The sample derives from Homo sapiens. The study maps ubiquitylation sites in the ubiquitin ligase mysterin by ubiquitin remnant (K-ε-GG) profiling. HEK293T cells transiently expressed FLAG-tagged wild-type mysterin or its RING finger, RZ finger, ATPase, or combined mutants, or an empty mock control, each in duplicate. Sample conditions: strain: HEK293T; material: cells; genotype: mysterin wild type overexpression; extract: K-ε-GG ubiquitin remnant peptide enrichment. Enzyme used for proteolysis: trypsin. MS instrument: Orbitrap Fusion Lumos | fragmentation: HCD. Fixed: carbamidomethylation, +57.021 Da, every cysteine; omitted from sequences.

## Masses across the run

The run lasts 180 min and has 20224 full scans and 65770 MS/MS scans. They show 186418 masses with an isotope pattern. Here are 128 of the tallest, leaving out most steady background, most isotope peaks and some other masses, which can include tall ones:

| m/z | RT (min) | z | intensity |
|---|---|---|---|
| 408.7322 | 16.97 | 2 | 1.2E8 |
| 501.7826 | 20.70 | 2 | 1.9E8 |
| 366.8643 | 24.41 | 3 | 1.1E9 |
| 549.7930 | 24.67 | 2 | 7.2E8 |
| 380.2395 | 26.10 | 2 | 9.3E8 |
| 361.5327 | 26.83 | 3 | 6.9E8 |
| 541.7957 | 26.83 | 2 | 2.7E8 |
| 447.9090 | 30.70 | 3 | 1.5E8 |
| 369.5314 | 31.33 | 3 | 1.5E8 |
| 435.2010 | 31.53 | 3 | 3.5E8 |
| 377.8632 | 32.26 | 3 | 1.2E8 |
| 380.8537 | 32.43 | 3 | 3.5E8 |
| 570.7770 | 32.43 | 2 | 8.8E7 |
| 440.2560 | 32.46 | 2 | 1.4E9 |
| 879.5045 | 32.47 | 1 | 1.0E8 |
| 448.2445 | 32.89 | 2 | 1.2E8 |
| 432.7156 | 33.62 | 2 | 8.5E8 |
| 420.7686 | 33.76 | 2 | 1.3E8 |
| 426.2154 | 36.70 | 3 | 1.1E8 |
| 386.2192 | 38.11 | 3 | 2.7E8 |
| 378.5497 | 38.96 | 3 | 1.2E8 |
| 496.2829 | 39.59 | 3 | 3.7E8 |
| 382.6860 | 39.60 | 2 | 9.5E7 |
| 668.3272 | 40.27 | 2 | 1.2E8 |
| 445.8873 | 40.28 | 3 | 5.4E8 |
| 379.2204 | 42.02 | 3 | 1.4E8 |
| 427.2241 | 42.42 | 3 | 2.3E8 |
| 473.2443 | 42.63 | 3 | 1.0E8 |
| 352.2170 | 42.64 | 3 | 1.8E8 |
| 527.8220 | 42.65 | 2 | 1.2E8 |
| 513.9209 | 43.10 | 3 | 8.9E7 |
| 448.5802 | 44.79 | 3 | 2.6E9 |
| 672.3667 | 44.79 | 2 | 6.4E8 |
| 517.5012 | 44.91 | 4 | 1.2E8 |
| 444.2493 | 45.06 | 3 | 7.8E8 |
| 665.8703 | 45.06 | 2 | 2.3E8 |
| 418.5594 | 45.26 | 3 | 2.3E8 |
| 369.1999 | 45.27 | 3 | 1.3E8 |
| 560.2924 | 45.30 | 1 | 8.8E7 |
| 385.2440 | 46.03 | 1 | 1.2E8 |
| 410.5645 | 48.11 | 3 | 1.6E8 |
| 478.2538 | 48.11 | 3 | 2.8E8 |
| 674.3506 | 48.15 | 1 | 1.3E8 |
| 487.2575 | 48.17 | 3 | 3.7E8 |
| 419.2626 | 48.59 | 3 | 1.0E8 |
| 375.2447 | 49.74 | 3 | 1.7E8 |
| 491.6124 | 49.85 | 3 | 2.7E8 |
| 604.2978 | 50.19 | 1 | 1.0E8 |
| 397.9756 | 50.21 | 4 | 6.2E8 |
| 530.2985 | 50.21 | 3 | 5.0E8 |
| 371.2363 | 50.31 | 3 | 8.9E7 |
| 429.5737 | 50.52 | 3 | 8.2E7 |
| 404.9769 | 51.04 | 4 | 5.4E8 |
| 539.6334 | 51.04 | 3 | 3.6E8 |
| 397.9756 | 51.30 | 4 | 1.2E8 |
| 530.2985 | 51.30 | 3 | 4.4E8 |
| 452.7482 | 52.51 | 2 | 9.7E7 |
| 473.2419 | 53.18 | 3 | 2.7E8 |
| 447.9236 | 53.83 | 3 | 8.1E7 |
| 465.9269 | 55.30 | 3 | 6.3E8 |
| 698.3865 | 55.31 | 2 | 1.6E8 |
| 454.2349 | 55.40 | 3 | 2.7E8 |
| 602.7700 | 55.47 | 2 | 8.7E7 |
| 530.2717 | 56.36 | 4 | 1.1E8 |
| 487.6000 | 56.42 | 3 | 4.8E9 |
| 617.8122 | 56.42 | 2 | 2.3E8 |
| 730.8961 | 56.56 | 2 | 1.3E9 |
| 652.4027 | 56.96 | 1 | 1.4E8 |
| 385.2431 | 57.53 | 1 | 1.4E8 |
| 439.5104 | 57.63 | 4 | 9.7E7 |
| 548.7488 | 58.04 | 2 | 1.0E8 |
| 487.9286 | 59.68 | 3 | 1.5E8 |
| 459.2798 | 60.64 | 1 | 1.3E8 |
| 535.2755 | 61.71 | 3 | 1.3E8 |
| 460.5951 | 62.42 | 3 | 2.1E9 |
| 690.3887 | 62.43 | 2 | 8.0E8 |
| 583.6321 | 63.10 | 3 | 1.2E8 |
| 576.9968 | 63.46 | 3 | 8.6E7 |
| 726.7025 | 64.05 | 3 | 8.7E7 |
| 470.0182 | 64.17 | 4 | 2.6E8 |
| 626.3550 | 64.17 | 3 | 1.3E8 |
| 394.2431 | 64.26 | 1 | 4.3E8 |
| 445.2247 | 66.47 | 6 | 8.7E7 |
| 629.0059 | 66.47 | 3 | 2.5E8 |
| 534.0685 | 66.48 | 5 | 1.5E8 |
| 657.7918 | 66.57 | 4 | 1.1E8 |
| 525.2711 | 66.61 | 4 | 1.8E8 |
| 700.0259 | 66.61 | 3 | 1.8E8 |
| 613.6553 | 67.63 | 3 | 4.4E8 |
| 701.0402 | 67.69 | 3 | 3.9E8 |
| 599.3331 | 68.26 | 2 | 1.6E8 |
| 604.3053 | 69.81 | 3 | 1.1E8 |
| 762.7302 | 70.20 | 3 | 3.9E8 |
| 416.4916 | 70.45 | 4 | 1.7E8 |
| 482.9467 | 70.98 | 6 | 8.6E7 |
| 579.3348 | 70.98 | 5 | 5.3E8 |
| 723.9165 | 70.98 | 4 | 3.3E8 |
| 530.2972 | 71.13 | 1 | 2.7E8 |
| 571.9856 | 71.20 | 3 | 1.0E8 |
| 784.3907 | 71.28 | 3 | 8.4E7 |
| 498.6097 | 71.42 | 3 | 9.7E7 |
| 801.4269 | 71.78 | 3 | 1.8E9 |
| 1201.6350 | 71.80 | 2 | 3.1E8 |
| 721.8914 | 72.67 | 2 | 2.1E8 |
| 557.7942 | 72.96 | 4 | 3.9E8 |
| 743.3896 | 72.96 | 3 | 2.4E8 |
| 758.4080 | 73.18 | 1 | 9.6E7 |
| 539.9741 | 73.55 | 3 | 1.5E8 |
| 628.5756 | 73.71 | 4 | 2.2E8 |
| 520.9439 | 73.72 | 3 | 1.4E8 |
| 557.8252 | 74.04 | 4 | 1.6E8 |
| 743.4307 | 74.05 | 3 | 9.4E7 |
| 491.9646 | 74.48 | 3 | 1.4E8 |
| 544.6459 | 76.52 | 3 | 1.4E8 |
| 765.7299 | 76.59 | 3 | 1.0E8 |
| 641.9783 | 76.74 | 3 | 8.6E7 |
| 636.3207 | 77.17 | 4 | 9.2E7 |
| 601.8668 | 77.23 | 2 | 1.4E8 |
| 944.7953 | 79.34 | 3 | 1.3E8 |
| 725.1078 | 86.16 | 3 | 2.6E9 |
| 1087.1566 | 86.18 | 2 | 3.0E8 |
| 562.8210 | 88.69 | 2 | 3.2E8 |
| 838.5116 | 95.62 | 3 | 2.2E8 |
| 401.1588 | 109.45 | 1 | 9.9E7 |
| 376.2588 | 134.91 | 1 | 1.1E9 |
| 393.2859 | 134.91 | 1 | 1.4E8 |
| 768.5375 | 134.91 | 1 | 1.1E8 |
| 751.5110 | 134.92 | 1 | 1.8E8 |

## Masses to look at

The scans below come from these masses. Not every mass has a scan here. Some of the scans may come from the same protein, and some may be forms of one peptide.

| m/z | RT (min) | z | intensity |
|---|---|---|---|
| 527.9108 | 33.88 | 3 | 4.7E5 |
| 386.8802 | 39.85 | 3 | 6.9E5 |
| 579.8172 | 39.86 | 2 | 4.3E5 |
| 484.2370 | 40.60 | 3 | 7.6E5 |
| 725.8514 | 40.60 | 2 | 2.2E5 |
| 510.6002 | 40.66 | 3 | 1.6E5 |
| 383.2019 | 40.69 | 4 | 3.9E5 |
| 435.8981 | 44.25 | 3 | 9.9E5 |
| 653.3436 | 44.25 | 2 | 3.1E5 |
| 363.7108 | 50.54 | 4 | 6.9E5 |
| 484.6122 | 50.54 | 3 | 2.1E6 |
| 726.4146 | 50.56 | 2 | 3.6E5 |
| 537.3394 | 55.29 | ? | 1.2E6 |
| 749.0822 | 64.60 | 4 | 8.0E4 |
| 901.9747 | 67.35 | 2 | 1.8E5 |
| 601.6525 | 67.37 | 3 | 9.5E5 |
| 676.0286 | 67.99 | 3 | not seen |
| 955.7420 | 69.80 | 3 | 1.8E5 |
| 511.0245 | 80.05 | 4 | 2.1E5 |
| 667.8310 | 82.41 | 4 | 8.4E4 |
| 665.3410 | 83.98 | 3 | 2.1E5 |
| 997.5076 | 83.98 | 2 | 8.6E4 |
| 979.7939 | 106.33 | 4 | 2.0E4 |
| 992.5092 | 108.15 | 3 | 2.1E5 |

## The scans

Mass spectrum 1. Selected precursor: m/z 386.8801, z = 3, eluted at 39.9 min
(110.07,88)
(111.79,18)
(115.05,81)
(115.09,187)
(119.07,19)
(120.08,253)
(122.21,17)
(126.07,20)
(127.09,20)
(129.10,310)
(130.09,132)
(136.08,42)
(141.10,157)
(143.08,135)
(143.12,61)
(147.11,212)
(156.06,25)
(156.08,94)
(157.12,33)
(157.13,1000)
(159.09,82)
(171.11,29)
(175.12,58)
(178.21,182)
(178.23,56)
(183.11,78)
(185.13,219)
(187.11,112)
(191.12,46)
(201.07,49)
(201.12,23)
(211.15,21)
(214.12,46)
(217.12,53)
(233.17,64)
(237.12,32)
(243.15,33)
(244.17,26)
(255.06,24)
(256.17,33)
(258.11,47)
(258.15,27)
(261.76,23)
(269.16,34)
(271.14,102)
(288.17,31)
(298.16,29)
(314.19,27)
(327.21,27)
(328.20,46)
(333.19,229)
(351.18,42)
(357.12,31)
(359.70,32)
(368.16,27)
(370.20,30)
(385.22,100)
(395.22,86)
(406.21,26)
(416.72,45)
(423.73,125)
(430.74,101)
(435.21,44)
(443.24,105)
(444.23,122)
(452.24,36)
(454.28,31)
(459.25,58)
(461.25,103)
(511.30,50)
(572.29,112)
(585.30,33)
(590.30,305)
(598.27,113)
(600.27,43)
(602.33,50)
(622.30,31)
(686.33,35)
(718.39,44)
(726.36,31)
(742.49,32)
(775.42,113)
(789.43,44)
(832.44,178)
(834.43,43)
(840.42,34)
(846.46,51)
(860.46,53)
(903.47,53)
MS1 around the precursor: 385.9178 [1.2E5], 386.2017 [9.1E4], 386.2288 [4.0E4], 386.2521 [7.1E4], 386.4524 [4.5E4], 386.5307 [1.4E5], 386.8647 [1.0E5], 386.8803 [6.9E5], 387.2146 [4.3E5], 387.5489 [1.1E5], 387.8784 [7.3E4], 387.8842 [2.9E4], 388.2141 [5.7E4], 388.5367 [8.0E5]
Labelled peaks: [(147.11, "y_1"), (333.19, "y_2"), (461.25, "y_3"), (590.30, "y_4"), (832.44, "y_5"), (416.72, "y_5^2"), (903.47, "y_6"), (452.24, "y_6^2"), (185.13, "b_2"), (256.17, "b_3"), (327.21, "b_4"), (129.10, "y_1-H2O"), (130.09, "y_1-NH3"), (444.23, "y_3-NH3"), (572.29, "y_4-H2O"), (443.24, "y_6-H2O^2"), (157.13, "a_2"), (115.09, "int AA-CO"), (143.08, "int AA"), (258.11, "int EQ"), (314.19, "int AK(gg)"), (385.22, "int AAK(gg)"), (686.33, "int K(gg)EQW"), (159.09, "imm(W)")]
Match: AIAAK(gg)EQWK
Confidence: 0.99
Not ruled out: none
Protein: Outer kinetochore KNL1 complex subunit ZWINT (ZWINT, O95229)

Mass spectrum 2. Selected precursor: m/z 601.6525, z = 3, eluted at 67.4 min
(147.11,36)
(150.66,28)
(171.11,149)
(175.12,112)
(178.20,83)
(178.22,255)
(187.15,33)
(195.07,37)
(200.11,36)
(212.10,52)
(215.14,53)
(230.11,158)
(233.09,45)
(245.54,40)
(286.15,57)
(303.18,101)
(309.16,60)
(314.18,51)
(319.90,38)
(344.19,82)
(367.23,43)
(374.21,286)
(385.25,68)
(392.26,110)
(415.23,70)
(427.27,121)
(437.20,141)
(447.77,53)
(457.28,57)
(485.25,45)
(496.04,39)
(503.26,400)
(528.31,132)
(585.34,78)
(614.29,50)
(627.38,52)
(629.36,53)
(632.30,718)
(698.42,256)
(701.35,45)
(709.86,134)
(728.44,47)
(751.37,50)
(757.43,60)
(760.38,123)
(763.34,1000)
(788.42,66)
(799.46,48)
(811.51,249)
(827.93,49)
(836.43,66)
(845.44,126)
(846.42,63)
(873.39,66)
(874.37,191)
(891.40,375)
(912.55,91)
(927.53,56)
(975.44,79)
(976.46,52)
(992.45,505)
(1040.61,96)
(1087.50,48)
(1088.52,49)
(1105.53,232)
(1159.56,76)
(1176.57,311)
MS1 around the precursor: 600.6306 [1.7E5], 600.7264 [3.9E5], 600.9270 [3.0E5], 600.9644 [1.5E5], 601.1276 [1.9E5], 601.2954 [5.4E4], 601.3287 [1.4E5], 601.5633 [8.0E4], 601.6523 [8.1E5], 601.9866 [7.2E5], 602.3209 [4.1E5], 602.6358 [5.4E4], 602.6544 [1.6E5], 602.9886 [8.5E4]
Labelled peaks: [(175.12, "y_1"), (303.18, "y_2"), (374.21, "y_3"), (503.26, "y_4"), (632.30, "y_5"), (763.34, "y_6"), (891.40, "y_7"), (992.45, "y_8"), (1105.53, "y_9"), (1176.57, "y_10"), (709.86, "y_11^2"), (760.38, "y_12^2"), (845.44, "y_14^2"), (171.11, "b_2"), (385.25, "b_4"), (627.38, "b_5"), (698.42, "b_6"), (811.51, "b_7"), (912.55, "b_8"), (1040.61, "b_9"), (286.15, "y_2-NH3"), (485.25, "y_4-H2O"), (614.29, "y_5-H2O"), (873.39, "y_7-H2O"), (874.37, "y_7-NH3"), (437.20, "y_7-H2O^2"), (1088.52, "y_9-NH3"), (701.35, "y_11-NH3^2"), (836.43, "y_14-H2O^2"), (367.23, "b_4-H2O"), (447.77, "b_8-H2O^2"), (187.15, "int LT-CO"), (212.10, "int TQ-H2O"), (215.14, "int LT"), (230.11, "int TQ"), (344.19, "int TK(gg)"), (415.23, "int TK(gg)A"), (427.27, "int K(gg)AL"), (457.28, "int LTK(gg)"), (528.31, "int LTK(gg)A")]
Match: IGLTK(gg)ALTQMEEAQR
Confidence: 0.99
Not ruled out: none
Protein: Outer kinetochore KNL1 complex subunit ZWINT (ZWINT, O95229)

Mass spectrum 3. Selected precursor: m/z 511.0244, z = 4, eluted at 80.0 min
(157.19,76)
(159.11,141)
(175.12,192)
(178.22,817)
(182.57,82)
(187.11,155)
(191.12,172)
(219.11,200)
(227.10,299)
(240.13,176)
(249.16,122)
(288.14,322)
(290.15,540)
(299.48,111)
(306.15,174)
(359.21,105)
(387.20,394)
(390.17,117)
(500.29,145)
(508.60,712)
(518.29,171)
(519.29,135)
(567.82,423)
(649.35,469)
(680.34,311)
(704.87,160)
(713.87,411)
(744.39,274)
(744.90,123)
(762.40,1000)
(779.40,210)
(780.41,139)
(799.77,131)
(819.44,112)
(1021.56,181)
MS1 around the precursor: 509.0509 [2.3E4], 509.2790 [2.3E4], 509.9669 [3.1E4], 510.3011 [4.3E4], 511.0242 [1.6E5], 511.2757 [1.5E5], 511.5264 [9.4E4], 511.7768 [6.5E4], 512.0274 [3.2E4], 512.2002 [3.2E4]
Labelled peaks: [(175.12, "y_1"), (290.15, "y_2"), (680.34, "y_5"), (779.40, "y_6"), (567.82, "y_8^2"), (649.35, "y_9^2"), (713.87, "y_10^2"), (762.40, "y_11^2"), (508.60, "y_11^3"), (219.11, "b_2"), (306.15, "b_3"), (518.29, "b_5"), (744.39, "b_7"), (704.87, "y_10-H2O^2"), (288.14, "b_3-H2O"), (387.20, "b_4-H2O"), (500.29, "b_5-H2O"), (191.12, "a_2"), (159.11, "int SV-CO"), (187.11, "int SV"), (227.10, "int PE")]
Match: FASVLPEYLK(gg)VFKDDR
Confidence: 0.99
Not ruled out: none
Protein: Condensin-2 complex subunit G2 (NCAPG2, Q86XI2)

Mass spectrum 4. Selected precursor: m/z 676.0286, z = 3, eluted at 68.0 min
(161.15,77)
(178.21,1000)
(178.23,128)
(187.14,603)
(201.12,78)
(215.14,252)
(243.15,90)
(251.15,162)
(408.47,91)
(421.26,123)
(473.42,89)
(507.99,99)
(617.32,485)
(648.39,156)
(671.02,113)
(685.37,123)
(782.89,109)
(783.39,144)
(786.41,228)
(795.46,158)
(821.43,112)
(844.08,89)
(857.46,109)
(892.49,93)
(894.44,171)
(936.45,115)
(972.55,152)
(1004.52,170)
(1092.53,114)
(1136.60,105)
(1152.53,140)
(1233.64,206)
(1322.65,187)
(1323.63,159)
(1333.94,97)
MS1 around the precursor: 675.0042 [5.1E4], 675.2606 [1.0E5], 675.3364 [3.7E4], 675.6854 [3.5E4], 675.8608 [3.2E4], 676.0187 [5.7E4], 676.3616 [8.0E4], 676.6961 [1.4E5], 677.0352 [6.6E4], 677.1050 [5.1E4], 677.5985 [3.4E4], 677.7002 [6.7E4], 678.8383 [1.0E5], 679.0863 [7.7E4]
Labelled peaks: [(685.37, "y_6"), (786.41, "y_7"), (857.46, "y_8"), (1004.52, "y_9"), (821.43, "b_14^2")]
Match: QAIK(gg)ELPQFATGENLPR
Confidence: 0.90
Not ruled out: none
Protein: Apoptosis inhibitor 5 (API5, Q9BZZ5)

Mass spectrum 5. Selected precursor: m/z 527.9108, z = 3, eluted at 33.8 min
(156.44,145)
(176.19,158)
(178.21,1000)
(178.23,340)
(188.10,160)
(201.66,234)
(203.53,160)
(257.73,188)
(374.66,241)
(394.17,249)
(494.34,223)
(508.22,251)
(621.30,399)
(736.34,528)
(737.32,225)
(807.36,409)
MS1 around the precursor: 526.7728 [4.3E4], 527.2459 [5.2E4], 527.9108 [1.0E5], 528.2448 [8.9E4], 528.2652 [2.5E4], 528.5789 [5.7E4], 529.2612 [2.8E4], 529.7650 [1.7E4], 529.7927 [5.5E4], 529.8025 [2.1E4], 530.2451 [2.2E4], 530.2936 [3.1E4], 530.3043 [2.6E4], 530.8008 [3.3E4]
Labelled peaks: [(394.17, "y_3"), (508.22, "y_4"), (621.30, "y_5"), (736.34, "y_6"), (807.36, "y_7")]
Match: QESTSK(gg)ADLNCSK
Confidence: 0.90
Not ruled out: none
Protein: ORC ubiquitin ligase 1 (OBI1, Q5W0B1)

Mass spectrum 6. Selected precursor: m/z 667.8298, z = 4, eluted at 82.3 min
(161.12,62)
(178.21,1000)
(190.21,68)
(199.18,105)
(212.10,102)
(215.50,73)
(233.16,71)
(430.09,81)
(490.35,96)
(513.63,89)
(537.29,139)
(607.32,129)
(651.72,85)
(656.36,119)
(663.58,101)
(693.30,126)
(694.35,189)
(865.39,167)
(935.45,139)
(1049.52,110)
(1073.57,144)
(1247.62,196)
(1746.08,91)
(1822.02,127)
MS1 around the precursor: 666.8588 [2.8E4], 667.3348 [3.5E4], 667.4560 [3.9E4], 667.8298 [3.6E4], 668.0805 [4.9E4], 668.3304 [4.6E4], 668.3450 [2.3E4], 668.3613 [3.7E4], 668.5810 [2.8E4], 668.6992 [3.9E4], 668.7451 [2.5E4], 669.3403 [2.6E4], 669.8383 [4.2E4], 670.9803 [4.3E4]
Labelled peaks: [(693.30, "y_6"), (935.45, "y_7"), (1247.62, "y_10"), (865.39, "b_7")]
Match: SDKYIEELESQVAQLK(gg)NSSEEK
Confidence: 0.60
Not ruled out: none of these 0.40
Protein: ORC ubiquitin ligase 1 (OBI1, Q5W0B1), if the peptide is right

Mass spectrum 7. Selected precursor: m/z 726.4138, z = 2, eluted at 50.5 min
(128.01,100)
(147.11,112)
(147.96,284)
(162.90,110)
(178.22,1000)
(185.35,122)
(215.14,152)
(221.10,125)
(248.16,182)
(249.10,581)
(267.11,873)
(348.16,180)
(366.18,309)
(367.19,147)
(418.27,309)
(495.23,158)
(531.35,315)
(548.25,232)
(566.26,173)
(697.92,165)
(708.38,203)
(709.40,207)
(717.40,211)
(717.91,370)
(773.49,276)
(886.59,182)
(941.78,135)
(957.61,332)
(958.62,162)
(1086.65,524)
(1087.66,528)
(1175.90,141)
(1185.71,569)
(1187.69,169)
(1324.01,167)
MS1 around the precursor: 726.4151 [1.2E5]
Labelled peaks: [(147.11, "y_1"), (248.16, "y_2"), (418.27, "y_4"), (531.35, "y_5"), (773.49, "y_6"), (957.61, "y_8"), (1086.65, "y_9"), (1185.71, "y_10"), (267.11, "b_2"), (366.18, "b_3"), (495.23, "b_4"), (566.26, "b_5"), (249.10, "b_2-H2O"), (348.16, "b_3-H2O"), (548.25, "b_5-H2O"), (717.40, "parent-H2O^2"), (717.91, "parent-NH3^2"), (215.14, "int LT"), (1087.66, "y_9 isotope")]
Match: EHVEAIK(gg)IGLTK
Confidence: 0.99
Not ruled out: none
Protein: Outer kinetochore KNL1 complex subunit ZWINT (ZWINT, O95229)

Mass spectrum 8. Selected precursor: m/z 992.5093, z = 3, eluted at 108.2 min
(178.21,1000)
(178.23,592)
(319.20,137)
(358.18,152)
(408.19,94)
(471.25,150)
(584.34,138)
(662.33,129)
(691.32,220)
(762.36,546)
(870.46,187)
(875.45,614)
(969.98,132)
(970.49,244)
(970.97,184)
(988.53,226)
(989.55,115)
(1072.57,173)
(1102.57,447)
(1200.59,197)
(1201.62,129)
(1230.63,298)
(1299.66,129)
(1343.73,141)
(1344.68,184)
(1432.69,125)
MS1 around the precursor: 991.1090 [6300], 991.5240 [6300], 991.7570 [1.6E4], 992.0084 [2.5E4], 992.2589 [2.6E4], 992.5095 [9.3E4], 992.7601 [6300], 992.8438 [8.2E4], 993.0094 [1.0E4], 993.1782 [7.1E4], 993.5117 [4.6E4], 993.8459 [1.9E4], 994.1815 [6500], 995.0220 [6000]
Labelled peaks: [(319.20, "y_3"), (691.32, "y_6"), (762.36, "y_7"), (875.45, "y_8"), (988.53, "y_9"), (1102.57, "y_10"), (1230.63, "y_11"), (1343.73, "y_12"), (358.18, "b_2"), (471.25, "b_3"), (584.34, "b_4"), (1072.57, "b_8"), (1200.59, "b_9"), (1299.66, "b_10")]
Match: DK(gg)LLCSQLQVADFLQNILAQEDTAK
Confidence: 0.99
Not ruled out: none
Protein: Outer kinetochore KNL1 complex subunit ZWINT (ZWINT, O95229)

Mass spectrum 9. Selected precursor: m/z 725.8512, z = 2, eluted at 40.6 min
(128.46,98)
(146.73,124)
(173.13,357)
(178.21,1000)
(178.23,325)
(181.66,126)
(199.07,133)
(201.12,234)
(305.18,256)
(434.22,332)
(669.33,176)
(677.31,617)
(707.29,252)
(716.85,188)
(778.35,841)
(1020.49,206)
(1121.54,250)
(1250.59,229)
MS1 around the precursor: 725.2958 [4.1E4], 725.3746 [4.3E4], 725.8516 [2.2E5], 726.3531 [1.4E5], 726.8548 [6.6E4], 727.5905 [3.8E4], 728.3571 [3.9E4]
Labelled peaks: [(434.22, "y_3"), (677.31, "y_6"), (778.35, "y_7"), (1020.49, "y_8"), (1121.54, "y_9"), (1250.59, "y_10"), (201.12, "b_2"), (173.13, "a_2"), (716.85, "parent-H2O^2")]
Match: SLETK(gg)TGADVCR
Confidence: 0.99
Not ruled out: none
Protein: Condensin-2 complex subunit G2 (NCAPG2, Q86XI2)

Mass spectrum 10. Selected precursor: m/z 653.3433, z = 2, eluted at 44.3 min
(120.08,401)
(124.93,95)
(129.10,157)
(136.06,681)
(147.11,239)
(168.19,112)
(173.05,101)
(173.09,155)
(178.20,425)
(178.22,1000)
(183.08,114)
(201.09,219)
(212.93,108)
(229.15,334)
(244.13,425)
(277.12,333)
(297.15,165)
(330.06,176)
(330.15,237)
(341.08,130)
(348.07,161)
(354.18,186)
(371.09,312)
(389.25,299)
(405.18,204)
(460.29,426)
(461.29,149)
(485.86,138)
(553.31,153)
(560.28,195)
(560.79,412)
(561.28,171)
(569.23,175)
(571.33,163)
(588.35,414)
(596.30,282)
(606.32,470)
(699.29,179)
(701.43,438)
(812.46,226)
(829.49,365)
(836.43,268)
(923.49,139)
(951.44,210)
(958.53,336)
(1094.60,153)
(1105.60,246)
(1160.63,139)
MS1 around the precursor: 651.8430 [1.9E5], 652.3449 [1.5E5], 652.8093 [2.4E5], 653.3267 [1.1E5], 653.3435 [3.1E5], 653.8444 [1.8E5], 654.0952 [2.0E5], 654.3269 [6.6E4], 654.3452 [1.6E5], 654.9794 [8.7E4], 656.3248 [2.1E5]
Labelled peaks: [(147.11, "y_1"), (389.25, "y_2"), (460.29, "y_3"), (588.35, "y_4"), (701.43, "y_5"), (829.49, "y_6"), (958.53, "y_7"), (1105.60, "y_8"), (553.31, "y_8^2"), (201.09, "b_2"), (129.10, "y_1-H2O"), (571.33, "y_4-NH3"), (812.46, "y_6-NH3"), (183.08, "b_2-H2O"), (330.15, "b_3-H2O"), (173.09, "a_2"), (405.18, "int FEQ"), (120.08, "imm(F)")]
Match: EAFEQLQAK(gg)K
Confidence: 0.98
Not ruled out: none
Protein: Outer kinetochore KNL1 complex subunit ZWINT (ZWINT, O95229)

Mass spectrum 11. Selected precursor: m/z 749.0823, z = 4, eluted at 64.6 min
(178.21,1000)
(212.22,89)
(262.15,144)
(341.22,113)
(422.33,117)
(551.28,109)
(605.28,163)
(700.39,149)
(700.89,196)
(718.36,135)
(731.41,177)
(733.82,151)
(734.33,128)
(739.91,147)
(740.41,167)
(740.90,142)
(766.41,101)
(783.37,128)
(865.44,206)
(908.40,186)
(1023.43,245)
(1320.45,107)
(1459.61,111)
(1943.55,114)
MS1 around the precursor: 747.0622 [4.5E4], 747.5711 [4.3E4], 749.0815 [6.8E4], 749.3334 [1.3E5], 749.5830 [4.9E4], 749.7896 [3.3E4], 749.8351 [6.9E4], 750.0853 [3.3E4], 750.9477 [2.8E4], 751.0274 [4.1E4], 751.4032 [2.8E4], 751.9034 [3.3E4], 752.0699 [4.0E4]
Labelled peaks: [(262.15, "y_2"), (605.28, "y_5"), (734.33, "y_6"), (908.40, "y_8"), (1023.43, "y_9"), (733.82, "y_12^2"), (783.37, "y_13^2"), (718.36, "b_6"), (865.44, "b_7")]
Match: KLVFDDFCDSSNVSNK(gg)DSSEDDISR
Confidence: 0.90
Not ruled out: none
Protein: ORC ubiquitin ligase 1 (OBI1, Q5W0B1)

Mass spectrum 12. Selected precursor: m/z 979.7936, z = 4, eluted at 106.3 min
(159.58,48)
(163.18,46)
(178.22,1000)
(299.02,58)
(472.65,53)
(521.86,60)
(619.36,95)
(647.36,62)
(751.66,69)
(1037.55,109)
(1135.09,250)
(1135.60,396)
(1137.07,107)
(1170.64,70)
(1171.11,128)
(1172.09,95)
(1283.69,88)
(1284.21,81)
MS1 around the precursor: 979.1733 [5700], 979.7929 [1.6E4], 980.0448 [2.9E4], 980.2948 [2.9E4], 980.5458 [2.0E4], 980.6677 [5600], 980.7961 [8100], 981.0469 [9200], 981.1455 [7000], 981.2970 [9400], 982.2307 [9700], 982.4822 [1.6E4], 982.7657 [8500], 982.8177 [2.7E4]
Labelled peaks: [(1135.09, "y_20^2"), (1283.69, "y_23^2"), (619.36, "b_12^2"), (1135.60, "y_20^2 isotope")]
Match: TVALK(gg)GPVTNAAILLAPVSMLSSDFRPSLPLPHFNK
Confidence: 0.60
Not ruled out: none of these 0.40
Protein: WD repeat-containing protein 18 (WDR18, Q9BV38), if the peptide is right

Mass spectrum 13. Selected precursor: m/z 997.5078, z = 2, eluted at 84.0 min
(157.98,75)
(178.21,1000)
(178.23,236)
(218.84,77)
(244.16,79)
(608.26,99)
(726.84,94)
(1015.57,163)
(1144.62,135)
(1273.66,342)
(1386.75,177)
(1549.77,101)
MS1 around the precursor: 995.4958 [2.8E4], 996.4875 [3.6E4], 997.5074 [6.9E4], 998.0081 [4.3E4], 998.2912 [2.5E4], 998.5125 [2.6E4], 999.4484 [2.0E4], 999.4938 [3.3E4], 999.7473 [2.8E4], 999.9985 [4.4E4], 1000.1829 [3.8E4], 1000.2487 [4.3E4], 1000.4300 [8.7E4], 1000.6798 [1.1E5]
Labelled peaks: [(1015.57, "y_9"), (1144.62, "y_10"), (1273.66, "y_11"), (1386.75, "y_12"), (608.26, "b_4")]
Match: SDK(gg)YIEELESQVAQLK
Confidence: 0.90
Not ruled out: none
Protein: ORC ubiquitin ligase 1 (OBI1, Q5W0B1)

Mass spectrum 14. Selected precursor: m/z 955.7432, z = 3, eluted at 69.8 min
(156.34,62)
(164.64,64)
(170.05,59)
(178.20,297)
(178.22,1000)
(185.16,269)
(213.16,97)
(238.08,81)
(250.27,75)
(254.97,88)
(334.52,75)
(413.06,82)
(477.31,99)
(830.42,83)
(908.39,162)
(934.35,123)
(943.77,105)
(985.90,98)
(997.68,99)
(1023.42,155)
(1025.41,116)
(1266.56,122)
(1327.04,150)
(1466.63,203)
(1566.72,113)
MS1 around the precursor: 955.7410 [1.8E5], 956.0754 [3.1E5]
Labelled peaks: [(908.39, "y_8"), (1023.42, "y_9"), (1466.63, "y_12"), (1327.04, "y_22^2"), (213.16, "b_2"), (185.16, "a_2")]
Match: LVFDDFCDSSNVSNK(gg)DSSEDDISR
Confidence: 0.60
Not ruled out: none of these 0.40
Protein: ORC ubiquitin ligase 1 (OBI1, Q5W0B1), if the peptide is right

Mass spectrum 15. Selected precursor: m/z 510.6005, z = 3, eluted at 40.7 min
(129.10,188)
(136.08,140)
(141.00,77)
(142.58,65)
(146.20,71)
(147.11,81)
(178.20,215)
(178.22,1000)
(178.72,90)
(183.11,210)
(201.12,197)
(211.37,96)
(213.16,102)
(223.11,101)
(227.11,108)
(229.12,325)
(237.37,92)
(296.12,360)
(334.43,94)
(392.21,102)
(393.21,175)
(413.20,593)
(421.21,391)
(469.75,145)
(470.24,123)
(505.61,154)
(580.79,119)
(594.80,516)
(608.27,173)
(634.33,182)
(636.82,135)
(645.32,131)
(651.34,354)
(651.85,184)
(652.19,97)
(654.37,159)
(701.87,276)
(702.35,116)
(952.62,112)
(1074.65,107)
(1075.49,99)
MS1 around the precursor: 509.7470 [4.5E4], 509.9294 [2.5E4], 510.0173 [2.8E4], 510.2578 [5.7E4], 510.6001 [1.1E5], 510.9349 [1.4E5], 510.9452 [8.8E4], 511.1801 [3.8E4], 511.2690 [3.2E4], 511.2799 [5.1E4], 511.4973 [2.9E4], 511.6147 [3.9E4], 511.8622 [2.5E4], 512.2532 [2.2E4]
Labelled peaks: [(147.11, "y_1"), (654.37, "y_4"), (469.75, "y_6^2"), (594.80, "y_8^2"), (651.34, "y_9^2"), (229.12, "b_2"), (129.10, "y_1-H2O"), (201.12, "a_2"), (645.32, "int HHQK(gg)"), (136.08, "imm(Y)")]
Match: EVLSYFHHQK(gg)K
Confidence: 0.98
Not ruled out: none
Protein: Condensin-2 complex subunit G2 (NCAPG2, Q86XI2)

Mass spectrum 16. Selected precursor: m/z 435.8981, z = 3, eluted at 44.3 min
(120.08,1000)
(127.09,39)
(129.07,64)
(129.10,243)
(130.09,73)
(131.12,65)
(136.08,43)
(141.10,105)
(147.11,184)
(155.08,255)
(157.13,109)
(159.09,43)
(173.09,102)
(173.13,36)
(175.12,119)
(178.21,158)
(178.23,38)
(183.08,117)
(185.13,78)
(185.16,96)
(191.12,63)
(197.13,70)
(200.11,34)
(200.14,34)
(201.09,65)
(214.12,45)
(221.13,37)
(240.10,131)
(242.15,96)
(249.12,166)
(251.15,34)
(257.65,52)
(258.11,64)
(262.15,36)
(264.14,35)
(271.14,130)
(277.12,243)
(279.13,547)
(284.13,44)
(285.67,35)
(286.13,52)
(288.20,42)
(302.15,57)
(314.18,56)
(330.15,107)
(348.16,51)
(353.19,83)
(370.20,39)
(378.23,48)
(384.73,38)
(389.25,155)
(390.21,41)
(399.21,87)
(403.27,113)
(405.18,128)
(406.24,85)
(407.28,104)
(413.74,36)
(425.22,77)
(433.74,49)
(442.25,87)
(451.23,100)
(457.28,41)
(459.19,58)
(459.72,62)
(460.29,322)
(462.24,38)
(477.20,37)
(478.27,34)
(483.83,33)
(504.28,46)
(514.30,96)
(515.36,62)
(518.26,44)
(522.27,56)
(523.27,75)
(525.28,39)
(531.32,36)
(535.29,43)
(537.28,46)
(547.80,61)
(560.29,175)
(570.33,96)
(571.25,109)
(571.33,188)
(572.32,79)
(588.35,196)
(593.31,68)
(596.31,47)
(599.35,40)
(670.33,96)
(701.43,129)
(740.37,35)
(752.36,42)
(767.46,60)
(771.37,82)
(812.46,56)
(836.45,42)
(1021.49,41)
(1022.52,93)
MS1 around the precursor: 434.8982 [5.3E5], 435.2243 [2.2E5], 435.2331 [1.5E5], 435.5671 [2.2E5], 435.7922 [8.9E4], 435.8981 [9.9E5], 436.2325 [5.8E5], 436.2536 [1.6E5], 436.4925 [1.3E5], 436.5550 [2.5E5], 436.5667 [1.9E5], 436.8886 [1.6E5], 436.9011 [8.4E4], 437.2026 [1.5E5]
Same neutral mass as scan 10, in a different charge state and at about the same time. Recurring here: scan 10's b_2, y_1, y_2, y_3, y_4 and y_5.
Labelled peaks: [(147.11, "y_1"), (389.25, "y_2"), (460.29, "y_3"), (588.35, "y_4"), (701.43, "y_5"), (201.09, "b_2"), (348.16, "b_3"), (477.20, "b_4"), (129.10, "y_1-H2O"), (130.09, "y_1-NH3"), (570.33, "y_4-H2O"), (571.33, "y_4-NH3"), (812.46, "y_6-NH3"), (183.08, "b_2-H2O"), (330.15, "b_3-H2O"), (459.19, "b_4-H2O"), (173.09, "a_2"), (405.18, "int FEQ"), (518.26, "int FEQL"), (120.08, "imm(F)")]
Match: EAFEQLQAK(gg)K
Confidence: 0.99
Not ruled out: none
Protein: Outer kinetochore KNL1 complex subunit ZWINT (ZWINT, O95229)

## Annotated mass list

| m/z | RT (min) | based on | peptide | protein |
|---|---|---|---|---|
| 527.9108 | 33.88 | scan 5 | QESTSK(gg)ADLNCSK | OBI1 |
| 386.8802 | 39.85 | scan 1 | AIAAK(gg)EQWK | ZWINT |
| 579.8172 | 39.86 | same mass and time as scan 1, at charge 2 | AIAAK(gg)EQWK | ZWINT |
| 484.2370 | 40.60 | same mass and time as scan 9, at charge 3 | SLETK(gg)TGADVCR | NCAPG2 |
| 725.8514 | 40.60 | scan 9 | SLETK(gg)TGADVCR | NCAPG2 |
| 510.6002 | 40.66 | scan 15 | EVLSYFHHQK(gg)K | NCAPG2 |
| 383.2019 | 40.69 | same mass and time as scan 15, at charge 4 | EVLSYFHHQK(gg)K | NCAPG2 |
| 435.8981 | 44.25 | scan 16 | EAFEQLQAK(gg)K | ZWINT |
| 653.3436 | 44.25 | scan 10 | EAFEQLQAK(gg)K | ZWINT |
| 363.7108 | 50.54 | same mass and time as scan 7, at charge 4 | EHVEAIK(gg)IGLTK | ZWINT |
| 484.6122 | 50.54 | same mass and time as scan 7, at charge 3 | EHVEAIK(gg)IGLTK | ZWINT |
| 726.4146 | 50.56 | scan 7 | EHVEAIK(gg)IGLTK | ZWINT |
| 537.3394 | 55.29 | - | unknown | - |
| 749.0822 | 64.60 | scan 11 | KLVFDDFCDSSNVSNK(gg)DSSEDDISR | OBI1 |
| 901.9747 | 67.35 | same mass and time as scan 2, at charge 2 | IGLTK(gg)ALTQMEEAQR | ZWINT |
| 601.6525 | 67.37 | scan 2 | IGLTK(gg)ALTQMEEAQR | ZWINT |
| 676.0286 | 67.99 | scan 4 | QAIK(gg)ELPQFATGENLPR | API5 |
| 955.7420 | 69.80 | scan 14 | LVFDDFCDSSNVSNK(gg)DSSEDDISR (uncertain) | OBI1, if the peptide is right |
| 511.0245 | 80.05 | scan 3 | FASVLPEYLK(gg)VFKDDR | NCAPG2 |
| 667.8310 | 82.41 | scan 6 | SDKYIEELESQVAQLK(gg)NSSEEK (uncertain) | OBI1, if the peptide is right |
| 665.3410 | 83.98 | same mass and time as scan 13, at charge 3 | SDK(gg)YIEELESQVAQLK | OBI1 |
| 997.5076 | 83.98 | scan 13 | SDK(gg)YIEELESQVAQLK | OBI1 |
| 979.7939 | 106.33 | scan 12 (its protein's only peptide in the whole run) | TVALK(gg)GPVTNAAILLAPVSMLSSDFRPSLPLPHFNK (uncertain) | WDR18, if the peptide is right (rests on one peptide) |
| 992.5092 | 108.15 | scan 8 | DK(gg)LLCSQLQVADFLQNILAQEDTAK | ZWINT |

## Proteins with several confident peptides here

- Scans 1, 2, 7, 8, 10 and 16: 5 peptides of Outer kinetochore KNL1 complex subunit ZWINT (ZWINT, O95229). These scans cover residues 50-74, 89-97, 105-126 and 133-142 of its 277 residues.
- Scans 3, 9 and 15: 3 peptides of Condensin-2 complex subunit G2 (NCAPG2, Q86XI2). These scans cover residues 174-185, 308-318 and 651-666 of its 1143 residues.
- Scans 5, 11 and 13: 3 peptides of ORC ubiquitin ligase 1 (OBI1, Q5W0B1). These scans cover residues 243-258, 328-340 and 425-449 of its 726 residues. Scans 6 and 14 may belong here too.